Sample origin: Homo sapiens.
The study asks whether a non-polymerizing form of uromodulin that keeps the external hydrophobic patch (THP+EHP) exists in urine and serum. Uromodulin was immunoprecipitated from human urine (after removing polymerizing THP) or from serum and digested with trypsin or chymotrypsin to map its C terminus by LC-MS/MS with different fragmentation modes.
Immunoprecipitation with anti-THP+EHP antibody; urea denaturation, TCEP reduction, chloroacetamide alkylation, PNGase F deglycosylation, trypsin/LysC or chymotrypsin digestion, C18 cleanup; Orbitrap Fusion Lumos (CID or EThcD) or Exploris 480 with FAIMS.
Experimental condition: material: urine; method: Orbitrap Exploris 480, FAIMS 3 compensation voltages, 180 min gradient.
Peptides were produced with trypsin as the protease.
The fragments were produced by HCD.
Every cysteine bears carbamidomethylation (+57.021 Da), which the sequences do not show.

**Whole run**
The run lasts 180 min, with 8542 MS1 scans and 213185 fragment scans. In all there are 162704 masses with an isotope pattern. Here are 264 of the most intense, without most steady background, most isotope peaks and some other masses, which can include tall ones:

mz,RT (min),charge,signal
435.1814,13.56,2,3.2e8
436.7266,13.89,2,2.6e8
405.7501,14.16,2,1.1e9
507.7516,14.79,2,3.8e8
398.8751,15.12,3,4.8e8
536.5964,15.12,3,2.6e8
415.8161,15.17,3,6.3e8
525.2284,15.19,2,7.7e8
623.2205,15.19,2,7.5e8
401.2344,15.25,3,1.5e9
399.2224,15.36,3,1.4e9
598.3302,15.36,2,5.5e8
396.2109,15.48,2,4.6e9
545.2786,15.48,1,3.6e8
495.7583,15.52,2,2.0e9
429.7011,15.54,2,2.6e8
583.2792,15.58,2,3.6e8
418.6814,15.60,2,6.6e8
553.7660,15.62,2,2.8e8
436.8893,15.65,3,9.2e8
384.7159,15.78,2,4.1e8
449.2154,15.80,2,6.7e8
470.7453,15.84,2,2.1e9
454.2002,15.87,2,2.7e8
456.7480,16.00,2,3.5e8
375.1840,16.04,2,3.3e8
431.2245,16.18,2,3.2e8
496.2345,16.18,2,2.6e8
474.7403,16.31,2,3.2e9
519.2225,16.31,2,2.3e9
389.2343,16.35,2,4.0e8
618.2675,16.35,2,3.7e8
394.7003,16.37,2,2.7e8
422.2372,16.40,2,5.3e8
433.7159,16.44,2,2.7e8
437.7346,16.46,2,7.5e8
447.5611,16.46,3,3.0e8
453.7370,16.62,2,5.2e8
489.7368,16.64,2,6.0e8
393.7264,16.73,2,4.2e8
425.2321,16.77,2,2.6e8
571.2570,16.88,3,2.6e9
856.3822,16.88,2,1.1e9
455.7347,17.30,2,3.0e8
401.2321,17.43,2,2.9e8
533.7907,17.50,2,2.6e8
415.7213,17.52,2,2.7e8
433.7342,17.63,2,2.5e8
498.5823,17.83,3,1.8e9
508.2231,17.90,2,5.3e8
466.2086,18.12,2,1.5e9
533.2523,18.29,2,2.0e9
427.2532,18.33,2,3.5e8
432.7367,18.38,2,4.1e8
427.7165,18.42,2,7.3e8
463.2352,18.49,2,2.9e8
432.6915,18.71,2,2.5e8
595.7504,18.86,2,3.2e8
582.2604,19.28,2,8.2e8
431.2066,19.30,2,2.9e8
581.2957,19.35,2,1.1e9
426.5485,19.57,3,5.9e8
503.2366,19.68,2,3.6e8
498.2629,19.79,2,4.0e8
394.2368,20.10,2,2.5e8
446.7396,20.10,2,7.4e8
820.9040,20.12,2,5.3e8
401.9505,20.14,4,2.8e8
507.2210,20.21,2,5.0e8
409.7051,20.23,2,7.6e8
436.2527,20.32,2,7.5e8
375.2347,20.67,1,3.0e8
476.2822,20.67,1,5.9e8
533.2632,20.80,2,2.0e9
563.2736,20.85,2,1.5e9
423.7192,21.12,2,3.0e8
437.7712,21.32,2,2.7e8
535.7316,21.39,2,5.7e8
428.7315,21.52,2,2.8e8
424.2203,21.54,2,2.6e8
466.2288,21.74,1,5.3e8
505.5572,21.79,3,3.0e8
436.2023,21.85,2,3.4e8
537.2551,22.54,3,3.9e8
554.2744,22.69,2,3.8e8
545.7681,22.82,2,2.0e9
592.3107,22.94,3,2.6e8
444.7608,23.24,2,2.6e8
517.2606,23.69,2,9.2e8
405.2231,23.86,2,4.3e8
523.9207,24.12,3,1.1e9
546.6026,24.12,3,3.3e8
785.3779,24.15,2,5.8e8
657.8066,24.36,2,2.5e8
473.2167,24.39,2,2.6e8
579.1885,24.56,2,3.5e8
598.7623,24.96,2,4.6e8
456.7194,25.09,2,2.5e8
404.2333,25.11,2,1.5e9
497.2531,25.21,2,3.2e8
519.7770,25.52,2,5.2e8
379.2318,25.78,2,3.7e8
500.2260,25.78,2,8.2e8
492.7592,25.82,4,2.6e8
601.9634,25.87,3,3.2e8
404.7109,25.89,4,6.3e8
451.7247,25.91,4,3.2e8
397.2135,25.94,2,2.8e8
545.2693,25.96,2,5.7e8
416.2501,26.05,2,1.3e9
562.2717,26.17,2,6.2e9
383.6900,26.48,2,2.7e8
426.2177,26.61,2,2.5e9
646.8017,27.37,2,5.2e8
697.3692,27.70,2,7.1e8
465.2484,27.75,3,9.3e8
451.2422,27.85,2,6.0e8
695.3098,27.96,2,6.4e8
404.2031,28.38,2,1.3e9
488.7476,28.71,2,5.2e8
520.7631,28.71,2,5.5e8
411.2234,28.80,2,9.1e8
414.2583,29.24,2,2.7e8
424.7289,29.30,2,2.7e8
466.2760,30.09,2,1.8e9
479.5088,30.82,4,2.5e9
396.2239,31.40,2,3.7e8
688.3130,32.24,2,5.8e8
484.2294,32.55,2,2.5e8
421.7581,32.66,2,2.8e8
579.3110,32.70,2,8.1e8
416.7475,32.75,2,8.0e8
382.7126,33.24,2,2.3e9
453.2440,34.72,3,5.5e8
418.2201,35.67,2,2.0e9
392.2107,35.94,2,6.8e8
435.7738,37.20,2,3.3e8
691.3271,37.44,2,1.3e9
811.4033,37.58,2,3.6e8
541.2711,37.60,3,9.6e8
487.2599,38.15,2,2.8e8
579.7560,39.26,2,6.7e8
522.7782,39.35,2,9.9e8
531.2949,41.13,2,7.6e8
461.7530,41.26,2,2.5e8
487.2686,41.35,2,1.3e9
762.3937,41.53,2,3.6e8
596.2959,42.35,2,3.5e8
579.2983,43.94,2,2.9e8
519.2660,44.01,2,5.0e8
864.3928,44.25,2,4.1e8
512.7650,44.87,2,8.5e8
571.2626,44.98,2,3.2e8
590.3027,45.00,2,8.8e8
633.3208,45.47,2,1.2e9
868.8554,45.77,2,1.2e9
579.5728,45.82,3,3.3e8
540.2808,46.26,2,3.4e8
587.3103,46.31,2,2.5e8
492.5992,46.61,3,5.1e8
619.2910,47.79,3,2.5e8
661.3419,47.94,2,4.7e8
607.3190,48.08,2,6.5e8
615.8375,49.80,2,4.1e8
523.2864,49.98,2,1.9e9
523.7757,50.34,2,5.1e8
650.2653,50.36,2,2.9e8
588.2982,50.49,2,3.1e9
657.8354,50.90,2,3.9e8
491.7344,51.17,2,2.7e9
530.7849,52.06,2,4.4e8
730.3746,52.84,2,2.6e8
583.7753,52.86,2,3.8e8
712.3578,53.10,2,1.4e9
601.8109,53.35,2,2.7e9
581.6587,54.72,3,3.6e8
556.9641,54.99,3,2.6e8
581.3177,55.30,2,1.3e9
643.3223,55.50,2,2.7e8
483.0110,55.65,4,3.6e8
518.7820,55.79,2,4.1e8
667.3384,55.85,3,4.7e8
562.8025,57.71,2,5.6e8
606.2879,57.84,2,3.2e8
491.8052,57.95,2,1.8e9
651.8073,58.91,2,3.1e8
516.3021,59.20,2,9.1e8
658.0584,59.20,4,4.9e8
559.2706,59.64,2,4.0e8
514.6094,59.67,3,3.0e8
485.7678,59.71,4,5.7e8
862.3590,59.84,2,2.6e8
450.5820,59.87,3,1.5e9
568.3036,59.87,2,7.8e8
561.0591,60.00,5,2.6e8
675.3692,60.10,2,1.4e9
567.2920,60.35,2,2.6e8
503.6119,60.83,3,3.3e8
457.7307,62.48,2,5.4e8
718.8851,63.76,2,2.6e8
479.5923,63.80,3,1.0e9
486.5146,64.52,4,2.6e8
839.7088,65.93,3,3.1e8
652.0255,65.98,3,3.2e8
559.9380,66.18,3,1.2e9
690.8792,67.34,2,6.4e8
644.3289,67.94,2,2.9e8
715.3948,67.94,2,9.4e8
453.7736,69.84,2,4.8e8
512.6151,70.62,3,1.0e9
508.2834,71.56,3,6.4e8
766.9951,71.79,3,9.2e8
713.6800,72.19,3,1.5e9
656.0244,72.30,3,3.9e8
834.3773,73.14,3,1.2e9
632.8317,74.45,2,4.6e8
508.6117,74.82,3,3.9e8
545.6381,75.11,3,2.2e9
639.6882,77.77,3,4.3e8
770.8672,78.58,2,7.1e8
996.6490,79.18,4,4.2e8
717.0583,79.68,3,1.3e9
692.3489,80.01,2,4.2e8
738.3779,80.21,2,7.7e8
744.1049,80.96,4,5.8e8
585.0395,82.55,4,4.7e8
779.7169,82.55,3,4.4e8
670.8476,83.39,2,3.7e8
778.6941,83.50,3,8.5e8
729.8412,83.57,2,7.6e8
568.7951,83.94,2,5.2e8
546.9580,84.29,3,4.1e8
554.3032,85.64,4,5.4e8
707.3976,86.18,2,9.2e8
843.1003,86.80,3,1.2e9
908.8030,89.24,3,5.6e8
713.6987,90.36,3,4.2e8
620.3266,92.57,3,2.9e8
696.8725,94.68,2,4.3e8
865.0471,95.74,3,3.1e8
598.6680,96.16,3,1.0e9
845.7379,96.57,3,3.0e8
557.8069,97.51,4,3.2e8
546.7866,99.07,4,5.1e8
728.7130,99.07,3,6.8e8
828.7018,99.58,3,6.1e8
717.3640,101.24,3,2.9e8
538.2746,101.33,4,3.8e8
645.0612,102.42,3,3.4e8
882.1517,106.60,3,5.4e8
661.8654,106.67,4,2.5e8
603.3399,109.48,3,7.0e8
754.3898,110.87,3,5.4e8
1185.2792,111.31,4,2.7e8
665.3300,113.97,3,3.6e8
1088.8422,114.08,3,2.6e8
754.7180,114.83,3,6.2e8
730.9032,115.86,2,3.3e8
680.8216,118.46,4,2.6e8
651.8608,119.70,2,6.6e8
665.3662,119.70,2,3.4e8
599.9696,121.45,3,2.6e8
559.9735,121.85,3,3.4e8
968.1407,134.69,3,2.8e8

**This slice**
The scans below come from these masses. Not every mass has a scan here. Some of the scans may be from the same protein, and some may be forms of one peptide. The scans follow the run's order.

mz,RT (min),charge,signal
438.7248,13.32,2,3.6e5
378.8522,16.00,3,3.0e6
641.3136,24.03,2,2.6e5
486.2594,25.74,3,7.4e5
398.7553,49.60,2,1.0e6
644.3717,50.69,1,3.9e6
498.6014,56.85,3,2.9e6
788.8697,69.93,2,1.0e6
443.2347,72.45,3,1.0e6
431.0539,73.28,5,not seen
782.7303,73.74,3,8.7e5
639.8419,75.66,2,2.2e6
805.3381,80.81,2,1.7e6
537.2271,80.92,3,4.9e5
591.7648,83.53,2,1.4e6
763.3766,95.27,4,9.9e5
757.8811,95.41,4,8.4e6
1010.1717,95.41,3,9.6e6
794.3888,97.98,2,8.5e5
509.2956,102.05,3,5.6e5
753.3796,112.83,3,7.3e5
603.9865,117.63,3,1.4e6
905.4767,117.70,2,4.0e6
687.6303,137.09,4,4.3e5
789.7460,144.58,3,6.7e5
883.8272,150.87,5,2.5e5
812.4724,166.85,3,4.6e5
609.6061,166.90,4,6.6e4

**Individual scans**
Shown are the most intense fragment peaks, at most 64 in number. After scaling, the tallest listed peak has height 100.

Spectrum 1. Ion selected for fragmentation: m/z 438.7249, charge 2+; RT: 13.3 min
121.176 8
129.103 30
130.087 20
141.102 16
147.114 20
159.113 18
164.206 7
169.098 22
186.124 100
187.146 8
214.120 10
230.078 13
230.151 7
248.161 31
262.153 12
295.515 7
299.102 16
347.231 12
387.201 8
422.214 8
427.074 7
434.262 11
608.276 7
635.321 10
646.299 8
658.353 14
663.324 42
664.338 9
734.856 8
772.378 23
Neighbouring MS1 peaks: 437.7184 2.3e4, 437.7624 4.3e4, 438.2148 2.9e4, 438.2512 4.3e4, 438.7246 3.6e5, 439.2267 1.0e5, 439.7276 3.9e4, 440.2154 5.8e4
Leading candidate: NVNDSVTK
Estimated confidence: 99%
Fragment assignments:
147.114	y1
248.161	y2
347.231	y3
434.262	y4
663.324	y6
214.120	b2
129.103	y1-H2O
130.087	y1-NH3
230.151	y2-H2O
646.299	y6-NH3
186.124	a2
230.078	internal ND

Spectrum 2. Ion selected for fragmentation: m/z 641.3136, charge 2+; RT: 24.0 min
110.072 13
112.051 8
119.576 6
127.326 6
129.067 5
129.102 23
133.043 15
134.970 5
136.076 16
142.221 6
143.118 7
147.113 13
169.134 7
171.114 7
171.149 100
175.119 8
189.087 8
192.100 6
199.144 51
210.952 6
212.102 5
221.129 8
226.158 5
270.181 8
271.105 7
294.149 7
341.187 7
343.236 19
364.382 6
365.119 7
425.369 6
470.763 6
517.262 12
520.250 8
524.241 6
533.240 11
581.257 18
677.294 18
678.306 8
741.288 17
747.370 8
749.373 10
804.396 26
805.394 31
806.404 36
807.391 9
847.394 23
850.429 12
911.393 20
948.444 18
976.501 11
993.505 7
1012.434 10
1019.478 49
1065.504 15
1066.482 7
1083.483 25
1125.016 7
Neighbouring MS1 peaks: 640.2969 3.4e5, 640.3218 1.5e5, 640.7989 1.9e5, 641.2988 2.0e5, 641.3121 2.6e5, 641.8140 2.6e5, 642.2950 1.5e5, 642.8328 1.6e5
Leading candidate: VVATGLCGTEM[Oxidation]K
Estimated confidence: 99%
Fragment assignments:
147.113	y1
294.149	y2
524.241	y4
581.257	y5
741.288	y6
911.393	y8
1012.434	y9
1083.483	y10
199.144	b2
270.181	b3
129.102	y1-H2O
517.262	y5-CH4SO
677.294	y6-CH4SO
847.394	y8-CH4SO
948.444	y9-CH4SO
1019.478	y10-CH4SO
533.240	y10-H2O^2
171.149	a2
133.043	C(cam) immonium

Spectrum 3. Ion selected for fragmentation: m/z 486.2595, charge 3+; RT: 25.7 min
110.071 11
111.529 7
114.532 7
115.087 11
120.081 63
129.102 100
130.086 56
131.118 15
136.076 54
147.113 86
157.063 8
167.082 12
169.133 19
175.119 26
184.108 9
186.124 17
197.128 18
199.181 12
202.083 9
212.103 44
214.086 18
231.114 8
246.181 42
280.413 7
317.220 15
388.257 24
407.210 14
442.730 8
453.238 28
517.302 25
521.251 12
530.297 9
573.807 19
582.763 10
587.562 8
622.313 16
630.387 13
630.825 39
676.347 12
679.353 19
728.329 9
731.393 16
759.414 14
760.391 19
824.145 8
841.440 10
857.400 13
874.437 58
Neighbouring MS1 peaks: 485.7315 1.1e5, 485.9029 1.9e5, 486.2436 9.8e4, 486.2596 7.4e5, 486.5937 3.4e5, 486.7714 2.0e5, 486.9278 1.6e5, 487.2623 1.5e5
Leading candidate: VPNSGKDEIEAAVK
Estimated confidence: 99%
Fragment assignments:
147.113	y1
246.181	y2
317.220	y3
388.257	y4
517.302	y5
630.387	y6
759.414	y7
874.437	y8
530.297	y10^2
573.807	y11^2
630.825	y12^2
679.353	y13^2
453.238	y13^3
197.128	b2
129.102	y1-H2O
130.086	y1-NH3
622.313	y12-NH3^2
169.133	a2
184.108	internal PN-CO
186.124	internal GK
202.083	internal NS
212.103	internal PN

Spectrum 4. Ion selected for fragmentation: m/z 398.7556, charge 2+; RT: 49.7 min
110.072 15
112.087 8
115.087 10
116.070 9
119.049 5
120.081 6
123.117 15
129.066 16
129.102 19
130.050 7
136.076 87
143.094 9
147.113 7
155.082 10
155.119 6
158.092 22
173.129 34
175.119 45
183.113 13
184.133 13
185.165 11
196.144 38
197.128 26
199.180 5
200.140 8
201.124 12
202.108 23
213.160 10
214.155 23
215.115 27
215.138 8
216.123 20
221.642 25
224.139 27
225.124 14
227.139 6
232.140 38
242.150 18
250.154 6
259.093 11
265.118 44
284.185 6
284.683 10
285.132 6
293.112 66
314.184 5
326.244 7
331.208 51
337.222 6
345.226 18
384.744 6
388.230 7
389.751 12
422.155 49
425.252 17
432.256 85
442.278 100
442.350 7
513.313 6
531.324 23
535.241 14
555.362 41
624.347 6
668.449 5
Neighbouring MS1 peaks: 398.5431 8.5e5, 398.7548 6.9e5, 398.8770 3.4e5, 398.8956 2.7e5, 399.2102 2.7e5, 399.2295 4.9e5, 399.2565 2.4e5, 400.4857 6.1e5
Leading candidate: QLLPGIR
Estimated confidence: 98%
Fragment assignments:
175.119	y1
345.226	y3
442.278	y4
221.642	y4^2
555.362	y5
668.449	y6
242.150	b2
158.092	y1-NH3
425.252	y4-NH3
224.139	b2-H2O
225.124	b2-NH3
337.222	b3-H2O
214.155	a2
389.751	precursor-H2O^2
112.087	R-NH3 immonium

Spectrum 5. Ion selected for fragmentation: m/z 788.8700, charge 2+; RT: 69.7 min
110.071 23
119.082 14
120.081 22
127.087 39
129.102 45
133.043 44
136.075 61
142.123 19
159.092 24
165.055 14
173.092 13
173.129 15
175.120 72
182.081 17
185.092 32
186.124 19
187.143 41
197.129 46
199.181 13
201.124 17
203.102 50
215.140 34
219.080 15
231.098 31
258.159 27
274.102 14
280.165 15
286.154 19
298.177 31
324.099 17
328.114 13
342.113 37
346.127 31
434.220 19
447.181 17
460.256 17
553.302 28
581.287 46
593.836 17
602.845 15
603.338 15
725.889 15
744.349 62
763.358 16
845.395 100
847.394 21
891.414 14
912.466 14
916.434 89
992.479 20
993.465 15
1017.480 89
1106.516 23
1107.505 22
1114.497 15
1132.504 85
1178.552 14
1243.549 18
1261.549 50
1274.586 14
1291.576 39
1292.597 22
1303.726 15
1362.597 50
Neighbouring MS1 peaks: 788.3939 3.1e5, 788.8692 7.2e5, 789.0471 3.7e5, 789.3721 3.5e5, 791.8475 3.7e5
Leading candidate: VWNANTQWCLER
Estimated confidence: 90%
Fragment assignments:
175.120	y1
763.358	y5
891.414	y6
992.479	y7
1106.516	y8
1291.576	y10
286.154	b2
258.159	a2
133.043	C(cam) immonium
159.092	W immonium

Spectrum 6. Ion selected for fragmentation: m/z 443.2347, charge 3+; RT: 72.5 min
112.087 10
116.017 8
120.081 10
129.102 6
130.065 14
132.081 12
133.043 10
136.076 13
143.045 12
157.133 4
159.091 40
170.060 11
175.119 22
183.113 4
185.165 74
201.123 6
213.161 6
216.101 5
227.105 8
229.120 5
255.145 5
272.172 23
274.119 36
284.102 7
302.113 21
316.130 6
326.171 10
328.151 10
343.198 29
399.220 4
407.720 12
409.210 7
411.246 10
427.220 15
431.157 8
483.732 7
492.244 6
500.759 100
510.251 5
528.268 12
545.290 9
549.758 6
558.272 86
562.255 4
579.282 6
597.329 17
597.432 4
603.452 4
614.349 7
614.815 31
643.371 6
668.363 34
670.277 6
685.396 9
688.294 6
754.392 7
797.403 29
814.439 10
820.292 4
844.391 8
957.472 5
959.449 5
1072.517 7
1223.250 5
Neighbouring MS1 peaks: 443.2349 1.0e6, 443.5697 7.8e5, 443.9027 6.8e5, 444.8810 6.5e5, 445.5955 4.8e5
Leading candidate: VIDWEAWRPR
Estimated confidence: 99%
Fragment assignments:
175.119	y1
272.172	y2
614.349	y4
343.198	y5^2
814.439	y6
407.720	y6^2
500.759	y7^2
558.272	y8^2
614.815	y9^2
213.161	b2
255.145	y2-NH3
411.246	y3-NH3
597.329	y4-NH3
668.363	y5-NH3
797.403	y6-NH3
492.244	y7-NH3^2
549.758	y8-NH3^2
185.165	a2
201.123	internal ID-CO
229.120	internal ID
274.119	internal DW-CO
302.113	internal DW
316.130	internal WE
431.157	internal DWE
112.087	R-NH3 immonium
159.091	W immonium

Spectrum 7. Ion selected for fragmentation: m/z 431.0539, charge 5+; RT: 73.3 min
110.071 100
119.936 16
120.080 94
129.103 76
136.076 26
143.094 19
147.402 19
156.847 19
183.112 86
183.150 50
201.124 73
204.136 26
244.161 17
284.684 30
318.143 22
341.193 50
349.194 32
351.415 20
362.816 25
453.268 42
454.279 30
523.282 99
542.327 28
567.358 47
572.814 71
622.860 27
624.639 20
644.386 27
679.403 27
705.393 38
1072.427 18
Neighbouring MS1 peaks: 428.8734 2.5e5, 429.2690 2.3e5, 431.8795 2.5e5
Leading candidate: EVLPLNQAHRVEVVLLHGK
Estimated confidence: 90%
Fragment assignments:
204.136	y2
341.193	y3
454.279	y4
567.358	y5
679.403	y12^2
453.268	y12^3
362.816	y16^5
129.103	y1-H2O
201.124	a2
110.071	H immonium

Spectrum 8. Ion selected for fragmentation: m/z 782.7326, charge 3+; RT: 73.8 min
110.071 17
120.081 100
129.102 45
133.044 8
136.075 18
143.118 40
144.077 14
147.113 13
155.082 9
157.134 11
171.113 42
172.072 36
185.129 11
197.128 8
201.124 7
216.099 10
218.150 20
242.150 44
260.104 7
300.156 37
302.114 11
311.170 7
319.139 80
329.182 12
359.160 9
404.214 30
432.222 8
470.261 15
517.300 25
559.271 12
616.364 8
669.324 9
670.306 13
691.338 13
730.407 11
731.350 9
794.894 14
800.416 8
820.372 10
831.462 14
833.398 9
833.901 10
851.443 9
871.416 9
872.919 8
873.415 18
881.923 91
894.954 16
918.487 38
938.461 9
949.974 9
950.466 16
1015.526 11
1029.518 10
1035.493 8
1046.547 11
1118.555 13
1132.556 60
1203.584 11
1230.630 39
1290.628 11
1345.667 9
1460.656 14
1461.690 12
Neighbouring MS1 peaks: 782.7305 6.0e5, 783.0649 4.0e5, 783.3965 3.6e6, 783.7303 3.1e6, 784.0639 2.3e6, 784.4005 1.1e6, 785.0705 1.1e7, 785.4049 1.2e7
Leading candidate: AVALDLPGFGNSAPSKEASTEAGR selected as M+1
Estimated confidence: 99%
Fragment assignments:
432.222	y4
691.338	y7
820.372	y8
1035.493	y10
1132.556	y11
1203.584	y12
1290.628	y13
1461.690	y15
731.350	y15^2
833.398	y17^2
881.923	y18^2
938.461	y19^2
171.113	b2
242.150	b3
470.261	b5
872.919	y18-H2O^2
873.415	y18-NH3^2
143.118	a2
144.077	internal GN-CO
155.082	internal PG
157.134	internal AL-CO
172.072	internal GN
185.129	internal AL
300.156	internal ALD
311.170	internal KEA-H2O
319.139	internal FGN
329.182	internal KEA
120.081	F immonium
833.901	y17^2 M+1

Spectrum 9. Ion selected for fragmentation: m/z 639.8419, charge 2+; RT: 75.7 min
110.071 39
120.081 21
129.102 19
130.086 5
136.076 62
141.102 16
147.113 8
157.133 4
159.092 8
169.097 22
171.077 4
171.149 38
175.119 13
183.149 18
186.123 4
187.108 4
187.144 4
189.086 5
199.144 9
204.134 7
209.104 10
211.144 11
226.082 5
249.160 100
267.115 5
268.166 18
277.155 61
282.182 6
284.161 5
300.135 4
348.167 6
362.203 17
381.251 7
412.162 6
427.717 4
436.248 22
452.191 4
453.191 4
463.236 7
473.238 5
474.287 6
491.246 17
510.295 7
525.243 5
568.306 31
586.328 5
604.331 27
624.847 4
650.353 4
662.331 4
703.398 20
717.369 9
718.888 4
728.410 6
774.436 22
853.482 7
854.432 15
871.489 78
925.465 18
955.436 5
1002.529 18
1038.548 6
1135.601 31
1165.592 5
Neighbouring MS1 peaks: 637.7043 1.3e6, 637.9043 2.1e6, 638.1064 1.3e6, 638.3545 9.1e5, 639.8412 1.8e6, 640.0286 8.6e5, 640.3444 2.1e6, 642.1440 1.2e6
Leading candidate: IYMPAVLEGTGK
Estimated confidence: 99%
Fragment assignments:
147.113	y1
204.134	y2
362.203	y4
491.246	y5
604.331	y6
703.398	y7
774.436	y8
871.489	y9
436.248	y9^2
1002.529	y10
1165.592	y11
277.155	b2
129.102	y1-H2O
130.086	y1-NH3
186.123	y2-H2O
187.108	y2-NH3
473.238	y5-H2O
853.482	y9-H2O
249.160	a2
141.102	internal PA-CO
169.097	internal PA
268.166	internal PAV
381.251	internal PAVL
510.295	internal PAVLE
136.076	Y immonium

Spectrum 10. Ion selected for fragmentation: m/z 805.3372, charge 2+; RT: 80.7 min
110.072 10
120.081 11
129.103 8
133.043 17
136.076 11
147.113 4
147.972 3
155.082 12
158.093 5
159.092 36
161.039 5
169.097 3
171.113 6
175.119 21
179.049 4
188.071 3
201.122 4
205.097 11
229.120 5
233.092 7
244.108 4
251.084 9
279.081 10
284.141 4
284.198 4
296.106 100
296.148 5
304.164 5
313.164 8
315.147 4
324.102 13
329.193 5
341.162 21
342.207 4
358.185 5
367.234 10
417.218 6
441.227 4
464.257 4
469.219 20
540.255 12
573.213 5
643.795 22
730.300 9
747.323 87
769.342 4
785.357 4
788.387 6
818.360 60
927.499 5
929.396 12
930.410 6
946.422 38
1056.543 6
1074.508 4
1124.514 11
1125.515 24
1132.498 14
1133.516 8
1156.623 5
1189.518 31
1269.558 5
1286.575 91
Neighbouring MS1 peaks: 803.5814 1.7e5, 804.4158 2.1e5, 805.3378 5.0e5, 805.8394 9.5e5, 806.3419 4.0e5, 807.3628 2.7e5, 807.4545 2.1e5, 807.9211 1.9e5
Leading candidate: CYPGWQAPWCER
Estimated confidence: 99%
Fragment assignments:
175.119	y1
304.164	y2
747.323	y5
818.360	y6
946.422	y7
1132.498	y8
1189.518	y9
1286.575	y10
643.795	y10^2
324.102	b2
158.093	y1-NH3
730.300	y5-NH3
929.396	y7-NH3
1269.558	y10-NH3
133.043	a1
296.106	a2
155.082	internal PG
169.097	internal AP
244.108	internal GW
284.141	internal PW
315.147	internal WQ
341.162	internal PGW
469.219	internal PGWQ
540.255	internal PGWQA
573.213	internal PWCE
136.076	Y immonium
159.092	W immonium

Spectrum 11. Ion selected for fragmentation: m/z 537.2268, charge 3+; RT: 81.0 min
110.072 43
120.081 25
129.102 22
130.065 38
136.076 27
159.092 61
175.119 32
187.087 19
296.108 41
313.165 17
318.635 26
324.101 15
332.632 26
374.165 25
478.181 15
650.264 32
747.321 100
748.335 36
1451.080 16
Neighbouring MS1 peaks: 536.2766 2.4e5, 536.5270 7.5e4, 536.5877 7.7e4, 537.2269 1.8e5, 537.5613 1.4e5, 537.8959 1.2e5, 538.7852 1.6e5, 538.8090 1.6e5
Same neutral mass as scan 10, at another charge and at about the same time. Shared peaks include scan 10's b2, y1 and y5.
Leading candidate: CYPGWQAPWCER
Estimated confidence: 90%
Fragment assignments:
175.119	y1
650.264	y4
747.321	y5
374.165	y5^2
324.101	b2
478.181	b4
296.108	a2
136.076	Y immonium
159.092	W immonium

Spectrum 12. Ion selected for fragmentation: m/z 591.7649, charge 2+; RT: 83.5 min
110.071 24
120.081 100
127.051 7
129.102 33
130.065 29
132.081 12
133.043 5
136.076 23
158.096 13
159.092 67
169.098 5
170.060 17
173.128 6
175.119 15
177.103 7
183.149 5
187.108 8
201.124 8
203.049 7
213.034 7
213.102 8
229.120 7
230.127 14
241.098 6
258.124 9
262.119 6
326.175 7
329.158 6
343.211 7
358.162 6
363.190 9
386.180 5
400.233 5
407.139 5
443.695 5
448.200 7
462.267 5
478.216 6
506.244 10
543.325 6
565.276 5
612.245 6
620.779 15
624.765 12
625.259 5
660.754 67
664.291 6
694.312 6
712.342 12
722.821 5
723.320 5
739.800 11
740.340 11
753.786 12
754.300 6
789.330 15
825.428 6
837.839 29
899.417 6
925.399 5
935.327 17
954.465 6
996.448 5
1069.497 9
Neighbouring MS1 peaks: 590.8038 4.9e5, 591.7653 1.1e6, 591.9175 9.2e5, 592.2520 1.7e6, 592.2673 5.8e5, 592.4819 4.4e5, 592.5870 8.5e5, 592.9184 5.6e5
Leading candidate: WAFNWDTKD
Estimated confidence: 80%
Other possibilities: anything else, 20%
Fragment assignments:
363.190	y3
478.216	y4
664.291	y5
925.399	y7
996.448	y8
258.124	b2
230.127	a2
448.200	internal FNW
120.081	F immonium
159.092	W immonium

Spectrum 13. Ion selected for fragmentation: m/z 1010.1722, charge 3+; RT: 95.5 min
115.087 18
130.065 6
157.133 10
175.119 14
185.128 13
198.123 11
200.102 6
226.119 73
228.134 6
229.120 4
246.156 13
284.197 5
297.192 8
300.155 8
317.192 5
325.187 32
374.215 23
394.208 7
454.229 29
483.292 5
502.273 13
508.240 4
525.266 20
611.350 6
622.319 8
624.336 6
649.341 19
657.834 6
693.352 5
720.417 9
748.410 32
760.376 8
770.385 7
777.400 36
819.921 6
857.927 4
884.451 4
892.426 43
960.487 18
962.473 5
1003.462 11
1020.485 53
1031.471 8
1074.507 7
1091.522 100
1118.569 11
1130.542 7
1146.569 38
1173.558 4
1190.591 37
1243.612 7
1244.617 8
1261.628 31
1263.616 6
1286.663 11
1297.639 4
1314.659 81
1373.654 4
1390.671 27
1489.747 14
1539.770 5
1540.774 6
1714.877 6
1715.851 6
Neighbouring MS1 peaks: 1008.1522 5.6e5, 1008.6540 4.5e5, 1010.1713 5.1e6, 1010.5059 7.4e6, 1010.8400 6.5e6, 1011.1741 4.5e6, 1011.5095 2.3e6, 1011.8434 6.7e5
Leading candidate: ALVQAQHPDWPAPQVEAVAQDQFQGAAR
Estimated confidence: 99%
Fragment assignments:
175.119	y1
246.156	y2
317.192	y3
374.215	y4
502.273	y5
649.341	y6
777.400	y7
892.426	y8
1020.485	y9
1091.522	y10
1190.591	y11
1261.628	y12
1390.671	y13
1489.747	y14
857.927	y16^2
185.128	b2
284.197	b3
483.292	b5
611.350	b6
748.410	b7
960.487	b9
1146.569	b10
1243.612	b11
622.319	b11^2
1314.659	b12
657.834	b12^2
1539.770	b14
770.385	b14^2
819.921	b15^2
884.451	b16^2
760.376	y7-NH3
1003.462	y9-NH3
1173.558	y11-NH3
1373.654	y13-NH3
1297.639	b12-NH3
157.133	a2
720.417	a7
1118.569	a10
1286.663	a12
198.123	internal PQ-CO
200.102	internal QA
226.119	internal PQ
228.134	internal VQ
229.120	internal VE
300.155	internal VEA
325.187	internal PQV
394.208	internal PAPQ
454.229	internal PQVE
525.266	internal PQVEA
624.336	internal PQVEAV
1244.617	b11 M+1
1540.774	b14 M+1

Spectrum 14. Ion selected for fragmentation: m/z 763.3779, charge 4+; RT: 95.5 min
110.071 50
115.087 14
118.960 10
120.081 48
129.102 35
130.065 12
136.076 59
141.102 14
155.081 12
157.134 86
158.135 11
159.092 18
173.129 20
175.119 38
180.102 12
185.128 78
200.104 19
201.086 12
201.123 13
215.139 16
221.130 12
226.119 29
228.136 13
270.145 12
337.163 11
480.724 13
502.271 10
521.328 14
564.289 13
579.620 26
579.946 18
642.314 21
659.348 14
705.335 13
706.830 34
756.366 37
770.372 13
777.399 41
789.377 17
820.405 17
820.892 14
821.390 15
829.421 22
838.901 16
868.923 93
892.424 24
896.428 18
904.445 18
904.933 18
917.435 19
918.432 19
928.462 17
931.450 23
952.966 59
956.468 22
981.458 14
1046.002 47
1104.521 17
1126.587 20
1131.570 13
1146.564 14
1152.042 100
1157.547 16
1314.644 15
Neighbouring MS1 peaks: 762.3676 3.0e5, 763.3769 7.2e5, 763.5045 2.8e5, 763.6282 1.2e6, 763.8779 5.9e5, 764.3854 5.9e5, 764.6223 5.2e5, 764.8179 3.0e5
Leading candidate: ALVQAQHPDWPAPQVEAVAQDQFQGAAR, carrying a sodium ion in place of a proton (+21.982 Da) at an undetermined site
Estimated confidence: 40%
Other possibilities: anything else, 60%
Fragment assignments:
175.119	y1
502.271	y5
777.399	y7
892.424	y8
706.830	y13^2
756.366	y14^2
820.405	y15^2
868.923	y16^2
904.445	y17^2
952.966	y18^2
1046.002	y19^2
1152.042	y21^2
185.128	b2
1146.564	b10
1314.644	b12
157.134	a2
200.104	internal QA
226.119	internal PQ
228.136	internal VQ
337.163	internal AQH
110.071	H immonium
120.081	F immonium
159.092	W immonium
158.135	a2 M+1

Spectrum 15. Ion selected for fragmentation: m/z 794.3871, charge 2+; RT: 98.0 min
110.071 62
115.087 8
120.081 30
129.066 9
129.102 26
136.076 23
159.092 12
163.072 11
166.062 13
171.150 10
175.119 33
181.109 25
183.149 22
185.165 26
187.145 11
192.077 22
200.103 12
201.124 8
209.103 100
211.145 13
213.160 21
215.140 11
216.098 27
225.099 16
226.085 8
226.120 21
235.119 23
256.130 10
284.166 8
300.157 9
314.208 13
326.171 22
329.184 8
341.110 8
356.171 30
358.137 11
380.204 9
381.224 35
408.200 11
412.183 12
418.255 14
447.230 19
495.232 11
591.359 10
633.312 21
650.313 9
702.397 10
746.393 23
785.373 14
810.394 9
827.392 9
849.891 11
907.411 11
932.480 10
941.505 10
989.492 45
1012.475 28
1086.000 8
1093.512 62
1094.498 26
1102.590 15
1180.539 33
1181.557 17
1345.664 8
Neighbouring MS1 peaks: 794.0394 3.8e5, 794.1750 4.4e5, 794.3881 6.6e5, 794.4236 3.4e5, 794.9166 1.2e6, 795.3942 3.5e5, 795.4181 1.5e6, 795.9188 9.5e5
Leading candidate: QNDQLGWLWGQSR
Estimated confidence: 99%
Fragment assignments:
175.119	y1
447.230	y4
633.312	y5
746.393	y6
932.480	y7
989.492	y8
1102.590	y9
1345.664	y11
358.137	b3
225.099	b2-H2O
226.085	b2-NH3
341.110	b3-NH3
1180.539	b10-H2O
1181.557	b10-NH3
785.373	precursor-H2O^2
159.092	W immonium

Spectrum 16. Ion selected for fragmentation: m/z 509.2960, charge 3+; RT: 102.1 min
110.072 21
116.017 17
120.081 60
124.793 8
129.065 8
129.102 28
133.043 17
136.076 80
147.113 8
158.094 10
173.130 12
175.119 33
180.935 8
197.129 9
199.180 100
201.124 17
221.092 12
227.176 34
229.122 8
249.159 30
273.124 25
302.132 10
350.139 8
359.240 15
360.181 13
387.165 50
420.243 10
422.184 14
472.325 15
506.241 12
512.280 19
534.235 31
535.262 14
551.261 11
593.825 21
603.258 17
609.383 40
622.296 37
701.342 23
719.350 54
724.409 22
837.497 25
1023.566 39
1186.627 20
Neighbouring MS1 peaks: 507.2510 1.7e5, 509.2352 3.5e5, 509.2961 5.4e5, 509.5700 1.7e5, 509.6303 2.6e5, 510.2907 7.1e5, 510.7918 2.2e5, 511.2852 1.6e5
Leading candidate: LILYGELDHILAR
Estimated confidence: 99%
Fragment assignments:
175.119	y1
359.240	y3
472.325	y4
609.383	y5
724.409	y6
837.497	y7
1023.566	y9
512.280	y9^2
1186.627	y10
227.176	b2
158.094	y1-NH3
199.180	a2
221.092	internal YG
110.072	H immonium
136.076	Y immonium

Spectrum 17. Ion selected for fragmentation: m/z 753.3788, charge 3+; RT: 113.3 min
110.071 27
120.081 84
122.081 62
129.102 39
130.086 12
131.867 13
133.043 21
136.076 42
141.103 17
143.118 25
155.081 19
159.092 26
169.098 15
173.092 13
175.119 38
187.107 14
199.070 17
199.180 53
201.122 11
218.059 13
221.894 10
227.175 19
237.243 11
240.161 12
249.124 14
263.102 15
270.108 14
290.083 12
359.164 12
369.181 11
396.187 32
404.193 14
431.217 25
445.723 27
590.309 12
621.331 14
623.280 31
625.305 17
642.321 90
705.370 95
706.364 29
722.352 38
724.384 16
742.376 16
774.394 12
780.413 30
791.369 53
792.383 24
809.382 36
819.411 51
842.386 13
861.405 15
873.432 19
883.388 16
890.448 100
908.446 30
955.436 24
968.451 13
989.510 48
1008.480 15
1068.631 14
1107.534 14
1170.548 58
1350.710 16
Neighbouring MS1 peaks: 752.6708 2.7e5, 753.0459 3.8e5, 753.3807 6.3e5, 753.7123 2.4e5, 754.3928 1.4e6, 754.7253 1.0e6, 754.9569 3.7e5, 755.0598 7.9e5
Leading candidate: HGVDVDVSVFDVVANPGQTFR
Estimated confidence: 99%
Fragment assignments:
175.119	y1
705.370	y6
819.411	y7
890.448	y8
445.723	y8^2
989.510	y9
623.280	b6
722.352	b7
809.382	b8
908.446	b9
1170.548	b11
590.309	y5-H2O
873.432	y8-NH3
791.369	b8-H2O
396.187	b8-H2O^2
155.081	internal PG
169.098	internal VS-H2O
187.107	internal VS
249.124	internal TF
263.102	internal FD
110.071	H immonium
120.081	F immonium

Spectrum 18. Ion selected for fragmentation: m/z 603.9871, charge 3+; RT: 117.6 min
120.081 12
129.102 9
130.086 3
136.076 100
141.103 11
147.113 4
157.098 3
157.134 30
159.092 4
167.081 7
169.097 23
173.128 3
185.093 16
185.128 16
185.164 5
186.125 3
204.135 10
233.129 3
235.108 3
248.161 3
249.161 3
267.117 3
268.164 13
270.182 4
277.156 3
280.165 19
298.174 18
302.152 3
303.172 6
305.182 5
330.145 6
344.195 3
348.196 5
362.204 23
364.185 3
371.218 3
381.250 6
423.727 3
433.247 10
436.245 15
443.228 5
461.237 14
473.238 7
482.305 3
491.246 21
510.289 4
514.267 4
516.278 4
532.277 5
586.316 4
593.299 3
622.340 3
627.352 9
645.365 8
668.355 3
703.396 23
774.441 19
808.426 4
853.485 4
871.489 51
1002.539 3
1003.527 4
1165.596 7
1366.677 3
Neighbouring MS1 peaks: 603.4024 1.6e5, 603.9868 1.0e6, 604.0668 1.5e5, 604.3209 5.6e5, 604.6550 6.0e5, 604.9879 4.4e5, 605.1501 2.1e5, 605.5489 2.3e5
Against scan 9, this peptide measures about 531.27 Da heavier. Recurring here: scan 9's y4, y5, y7, y8, y9, y9^2, y10 and y11. Shifted by that mass: that scan's b2 to 808.426 (b7 here).
Leading candidate: ALYPSIYMPAVLEGTGK
Estimated confidence: 99%
Fragment assignments:
147.113	y1
204.135	y2
305.182	y3
362.204	y4
491.246	y5
703.396	y7
774.441	y8
871.489	y9
436.245	y9^2
1002.539	y10
1165.596	y11
185.128	b2
348.196	b3
532.277	b5
645.365	b6
808.426	b7
129.102	y1-H2O
130.086	y1-NH3
186.125	y2-H2O
344.195	y4-H2O
473.238	y5-H2O
586.316	y6-H2O
853.485	y9-H2O
514.267	b5-H2O
627.352	b6-H2O
157.134	a2
141.103	internal PA-CO
157.098	internal PS-CO
167.081	internal PS-H2O
169.097	internal PA
185.093	internal PS
249.161	internal LY-CO
268.164	internal PAV
277.156	internal LY
280.165	internal PSI-H2O
298.174	internal PSI
364.185	internal SIY
381.250	internal PAVL
461.237	internal LYPS
136.076	Y immonium

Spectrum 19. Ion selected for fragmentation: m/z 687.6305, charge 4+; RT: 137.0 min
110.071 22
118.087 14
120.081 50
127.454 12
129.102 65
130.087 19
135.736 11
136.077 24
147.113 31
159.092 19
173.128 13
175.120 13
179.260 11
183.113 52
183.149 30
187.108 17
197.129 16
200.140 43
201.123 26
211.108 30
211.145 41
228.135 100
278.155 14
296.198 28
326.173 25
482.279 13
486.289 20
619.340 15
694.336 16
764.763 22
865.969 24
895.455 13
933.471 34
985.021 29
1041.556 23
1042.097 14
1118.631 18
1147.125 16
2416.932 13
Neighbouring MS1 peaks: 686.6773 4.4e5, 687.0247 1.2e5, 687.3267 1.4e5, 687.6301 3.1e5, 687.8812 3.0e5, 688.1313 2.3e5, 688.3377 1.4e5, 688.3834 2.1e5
Leading candidate: LNLDPLITHTLNLDKINEAVELMK
Estimated confidence: 90%
Fragment assignments:
147.113	y1
278.155	y2
619.340	y5
933.471	y8
865.969	y15^2
985.021	y17^2
1041.556	y18^2
764.763	y20^3
228.135	b2
1118.631	b10
129.102	y1-H2O
130.087	y1-NH3
211.108	b2-NH3
200.140	a2
183.149	internal PL-CO
211.145	internal PL
326.173	internal LDP
110.071	H immonium

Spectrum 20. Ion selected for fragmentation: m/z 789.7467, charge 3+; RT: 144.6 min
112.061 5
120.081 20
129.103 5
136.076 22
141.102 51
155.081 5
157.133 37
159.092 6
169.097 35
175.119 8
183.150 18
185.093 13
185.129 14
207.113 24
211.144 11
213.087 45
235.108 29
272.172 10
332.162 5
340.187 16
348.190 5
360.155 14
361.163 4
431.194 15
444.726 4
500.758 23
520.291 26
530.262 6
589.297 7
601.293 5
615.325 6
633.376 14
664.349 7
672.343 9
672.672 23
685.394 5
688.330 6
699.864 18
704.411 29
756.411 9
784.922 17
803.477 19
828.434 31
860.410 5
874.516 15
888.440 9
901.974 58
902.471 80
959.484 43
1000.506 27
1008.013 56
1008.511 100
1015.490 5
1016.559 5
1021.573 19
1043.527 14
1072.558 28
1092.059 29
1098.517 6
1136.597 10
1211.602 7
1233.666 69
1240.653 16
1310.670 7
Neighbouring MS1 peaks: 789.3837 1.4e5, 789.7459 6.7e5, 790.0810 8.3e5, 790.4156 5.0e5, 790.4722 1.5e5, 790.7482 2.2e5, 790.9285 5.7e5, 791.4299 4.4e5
Compared with scan 6, the neutral mass is about 1039.54 Da heavier. The peaks in common include scan 6's y1, y2 and y7^2.
Leading candidate: AIPAPDFSGLAVIDWEAWRPR
Estimated confidence: 99%
Fragment assignments:
175.119	y1
272.172	y2
685.394	y5
1000.506	y7
500.758	y7^2
664.349	y10^2
699.864	y11^2
756.411	y12^2
784.922	y13^2
828.434	y14^2
901.974	y15^2
959.484	y16^2
1008.013	y17^2
1043.527	y18^2
1092.059	y19^2
185.129	b2
1098.517	y8-NH3
1211.602	y9-NH3
1310.670	y10-NH3
157.133	a2
360.155	internal PDF
431.194	internal APDF
120.081	F immonium
159.092	W immonium
902.471	y15^2 M+1
1008.511	y17^2 M+1

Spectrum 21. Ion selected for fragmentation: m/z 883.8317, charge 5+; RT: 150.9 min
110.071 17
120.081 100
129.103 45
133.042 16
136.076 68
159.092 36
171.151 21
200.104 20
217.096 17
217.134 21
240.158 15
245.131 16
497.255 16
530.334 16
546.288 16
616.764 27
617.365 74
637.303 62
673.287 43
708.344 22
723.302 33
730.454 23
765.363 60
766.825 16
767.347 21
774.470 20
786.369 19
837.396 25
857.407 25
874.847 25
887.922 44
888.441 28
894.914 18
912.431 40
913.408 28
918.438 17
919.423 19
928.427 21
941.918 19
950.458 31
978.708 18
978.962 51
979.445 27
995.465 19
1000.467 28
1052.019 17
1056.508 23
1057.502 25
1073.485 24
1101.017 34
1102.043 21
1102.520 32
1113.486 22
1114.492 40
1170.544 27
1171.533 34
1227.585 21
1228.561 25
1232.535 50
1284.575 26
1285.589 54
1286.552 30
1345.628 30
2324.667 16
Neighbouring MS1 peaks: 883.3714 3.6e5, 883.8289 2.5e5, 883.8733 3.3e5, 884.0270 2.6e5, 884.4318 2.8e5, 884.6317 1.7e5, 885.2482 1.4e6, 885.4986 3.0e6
Leading candidate: TKESCQAIKEYMDTTLGPFILNVTSGALLCSQALCSGHGR selected as M+1
Estimated confidence: 85%
Other possibilities: anything else, 15%
Fragment assignments:
673.287	y6
786.369	y7
857.407	y8
1232.535	y11
616.764	y11^2
1345.628	y12
765.363	y14^2
837.396	y16^2
887.922	y17^2
918.438	b8
950.458	b16^2
978.962	b17^2
1101.017	b19^2
941.918	b16-NH3^2
110.071	H immonium
120.081	F immonium
133.042	C(cam) immonium
136.076	Y immonium

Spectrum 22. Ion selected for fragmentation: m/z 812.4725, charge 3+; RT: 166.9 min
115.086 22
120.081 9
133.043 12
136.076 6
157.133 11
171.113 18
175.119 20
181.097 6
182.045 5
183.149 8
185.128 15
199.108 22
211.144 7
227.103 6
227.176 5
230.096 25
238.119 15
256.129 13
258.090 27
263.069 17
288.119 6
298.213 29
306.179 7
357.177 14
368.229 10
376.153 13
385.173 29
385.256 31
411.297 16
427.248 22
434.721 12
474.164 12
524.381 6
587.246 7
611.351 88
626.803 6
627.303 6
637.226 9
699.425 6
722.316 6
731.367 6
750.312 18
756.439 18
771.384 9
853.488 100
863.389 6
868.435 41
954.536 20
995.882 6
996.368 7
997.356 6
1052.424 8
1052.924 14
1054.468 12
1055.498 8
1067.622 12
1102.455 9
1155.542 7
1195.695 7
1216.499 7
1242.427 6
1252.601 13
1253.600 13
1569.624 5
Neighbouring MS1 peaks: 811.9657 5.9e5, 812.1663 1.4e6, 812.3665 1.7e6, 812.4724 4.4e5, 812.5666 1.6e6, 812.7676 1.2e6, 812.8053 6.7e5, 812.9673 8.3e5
Leading candidate: ALLLLNPASFSIQLTPGGGPLSLR
Estimated confidence: 90%
Fragment assignments:
175.119	y1
756.439	y8
853.488	y9
427.248	y9^2
954.536	y10
1067.622	y11
185.128	b2
298.213	b3
411.297	b4
524.381	b5
157.133	a2
238.119	internal PAS-H2O
256.129	internal PAS
120.081	F immonium

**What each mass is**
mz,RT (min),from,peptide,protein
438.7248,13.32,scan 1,NVNDSVTK,AHCY (or a close relative)
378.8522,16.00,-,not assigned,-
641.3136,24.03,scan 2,VVATGLCGTEM[Oxidation]K,ADH6
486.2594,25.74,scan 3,VPNSGKDEIEAAVK,ALDH8A1
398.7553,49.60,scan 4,QLLPGIR,AHCY
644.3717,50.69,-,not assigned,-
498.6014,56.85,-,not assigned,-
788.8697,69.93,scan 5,VWNANTQWCLER,HYAL1
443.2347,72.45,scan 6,VIDWEAWRPR,HYAL1
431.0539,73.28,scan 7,EVLPLNQAHRVEVVLLHGK,ABHD14A
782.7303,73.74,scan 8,AVALDLPGFGNSAPSKEASTEAGR selected as M+1,ABHD14A
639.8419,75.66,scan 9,IYMPAVLEGTGK,HYAL1
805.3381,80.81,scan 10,CYPGWQAPWCER,HYAL1
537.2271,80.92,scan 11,CYPGWQAPWCER,HYAL1
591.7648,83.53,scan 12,WAFNWDTKD (uncertain),"HYAL1, if the peptide is right"
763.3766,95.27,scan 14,"ALVQAQHPDWPAPQVEAVAQDQFQGAAR plus a sodium ion in place of a proton (+21.982 Da), site not determined (only a guess)","HYAL1, if the peptide is right"
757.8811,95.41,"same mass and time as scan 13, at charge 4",ALVQAQHPDWPAPQVEAVAQDQFQGAAR,HYAL1
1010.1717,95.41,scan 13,ALVQAQHPDWPAPQVEAVAQDQFQGAAR,HYAL1
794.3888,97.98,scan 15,QNDQLGWLWGQSR,HYAL1
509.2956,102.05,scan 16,LILYGELDHILAR,ABHD14A
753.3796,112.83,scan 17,HGVDVDVSVFDVVANPGQTFR,HYAL1
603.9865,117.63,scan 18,ALYPSIYMPAVLEGTGK,HYAL1
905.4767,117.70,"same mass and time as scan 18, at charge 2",ALYPSIYMPAVLEGTGK,HYAL1
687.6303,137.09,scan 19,LNLDPLITHTLNLDKINEAVELMK,ADH6
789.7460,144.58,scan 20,AIPAPDFSGLAVIDWEAWRPR,HYAL1
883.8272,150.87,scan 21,TKESCQAIKEYMDTTLGPFILNVTSGALLCSQALCSGHGR selected as M+1,HYAL1
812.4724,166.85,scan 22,ALLLLNPASFSIQLTPGGGPLSLR,HYAL1
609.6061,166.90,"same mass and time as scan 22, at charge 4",ALLLLNPASFSIQLTPGGGPLSLR,HYAL1

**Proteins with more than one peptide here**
- Scans 1 and 4: 2 peptides of Adenosylhomocysteinase (AHCY, P23526). These scans cover residues 145-151 and 179-186 of its 432 residues. 1 of the peptides could also come from a close relative.
- Scans 2 and 19: 2 peptides of Alcohol dehydrogenase 6 (ADH6, P28332). These scans cover residues 41-52 and 341-364 of its 368 residues.
- Scans 5, 6, 9, 10, 11, 13, 15, 17, 18, 20, 21 and 22: 11 peptides of Hyaluronidase-1 (HYAL1, Q12794). These scans cover residues 35-67, 116-136, 153-180, 228-257, 329-368, 378-401 and 420-431 of its 435 residues. Scans 12 and 14 may belong here too.
- Scans 7, 8 and 16: 3 peptides of Protein ABHD14A (ABHD14A, Q9BUJ0). These scans cover residues 85-103, 126-149 and 215-227 of its 271 residues.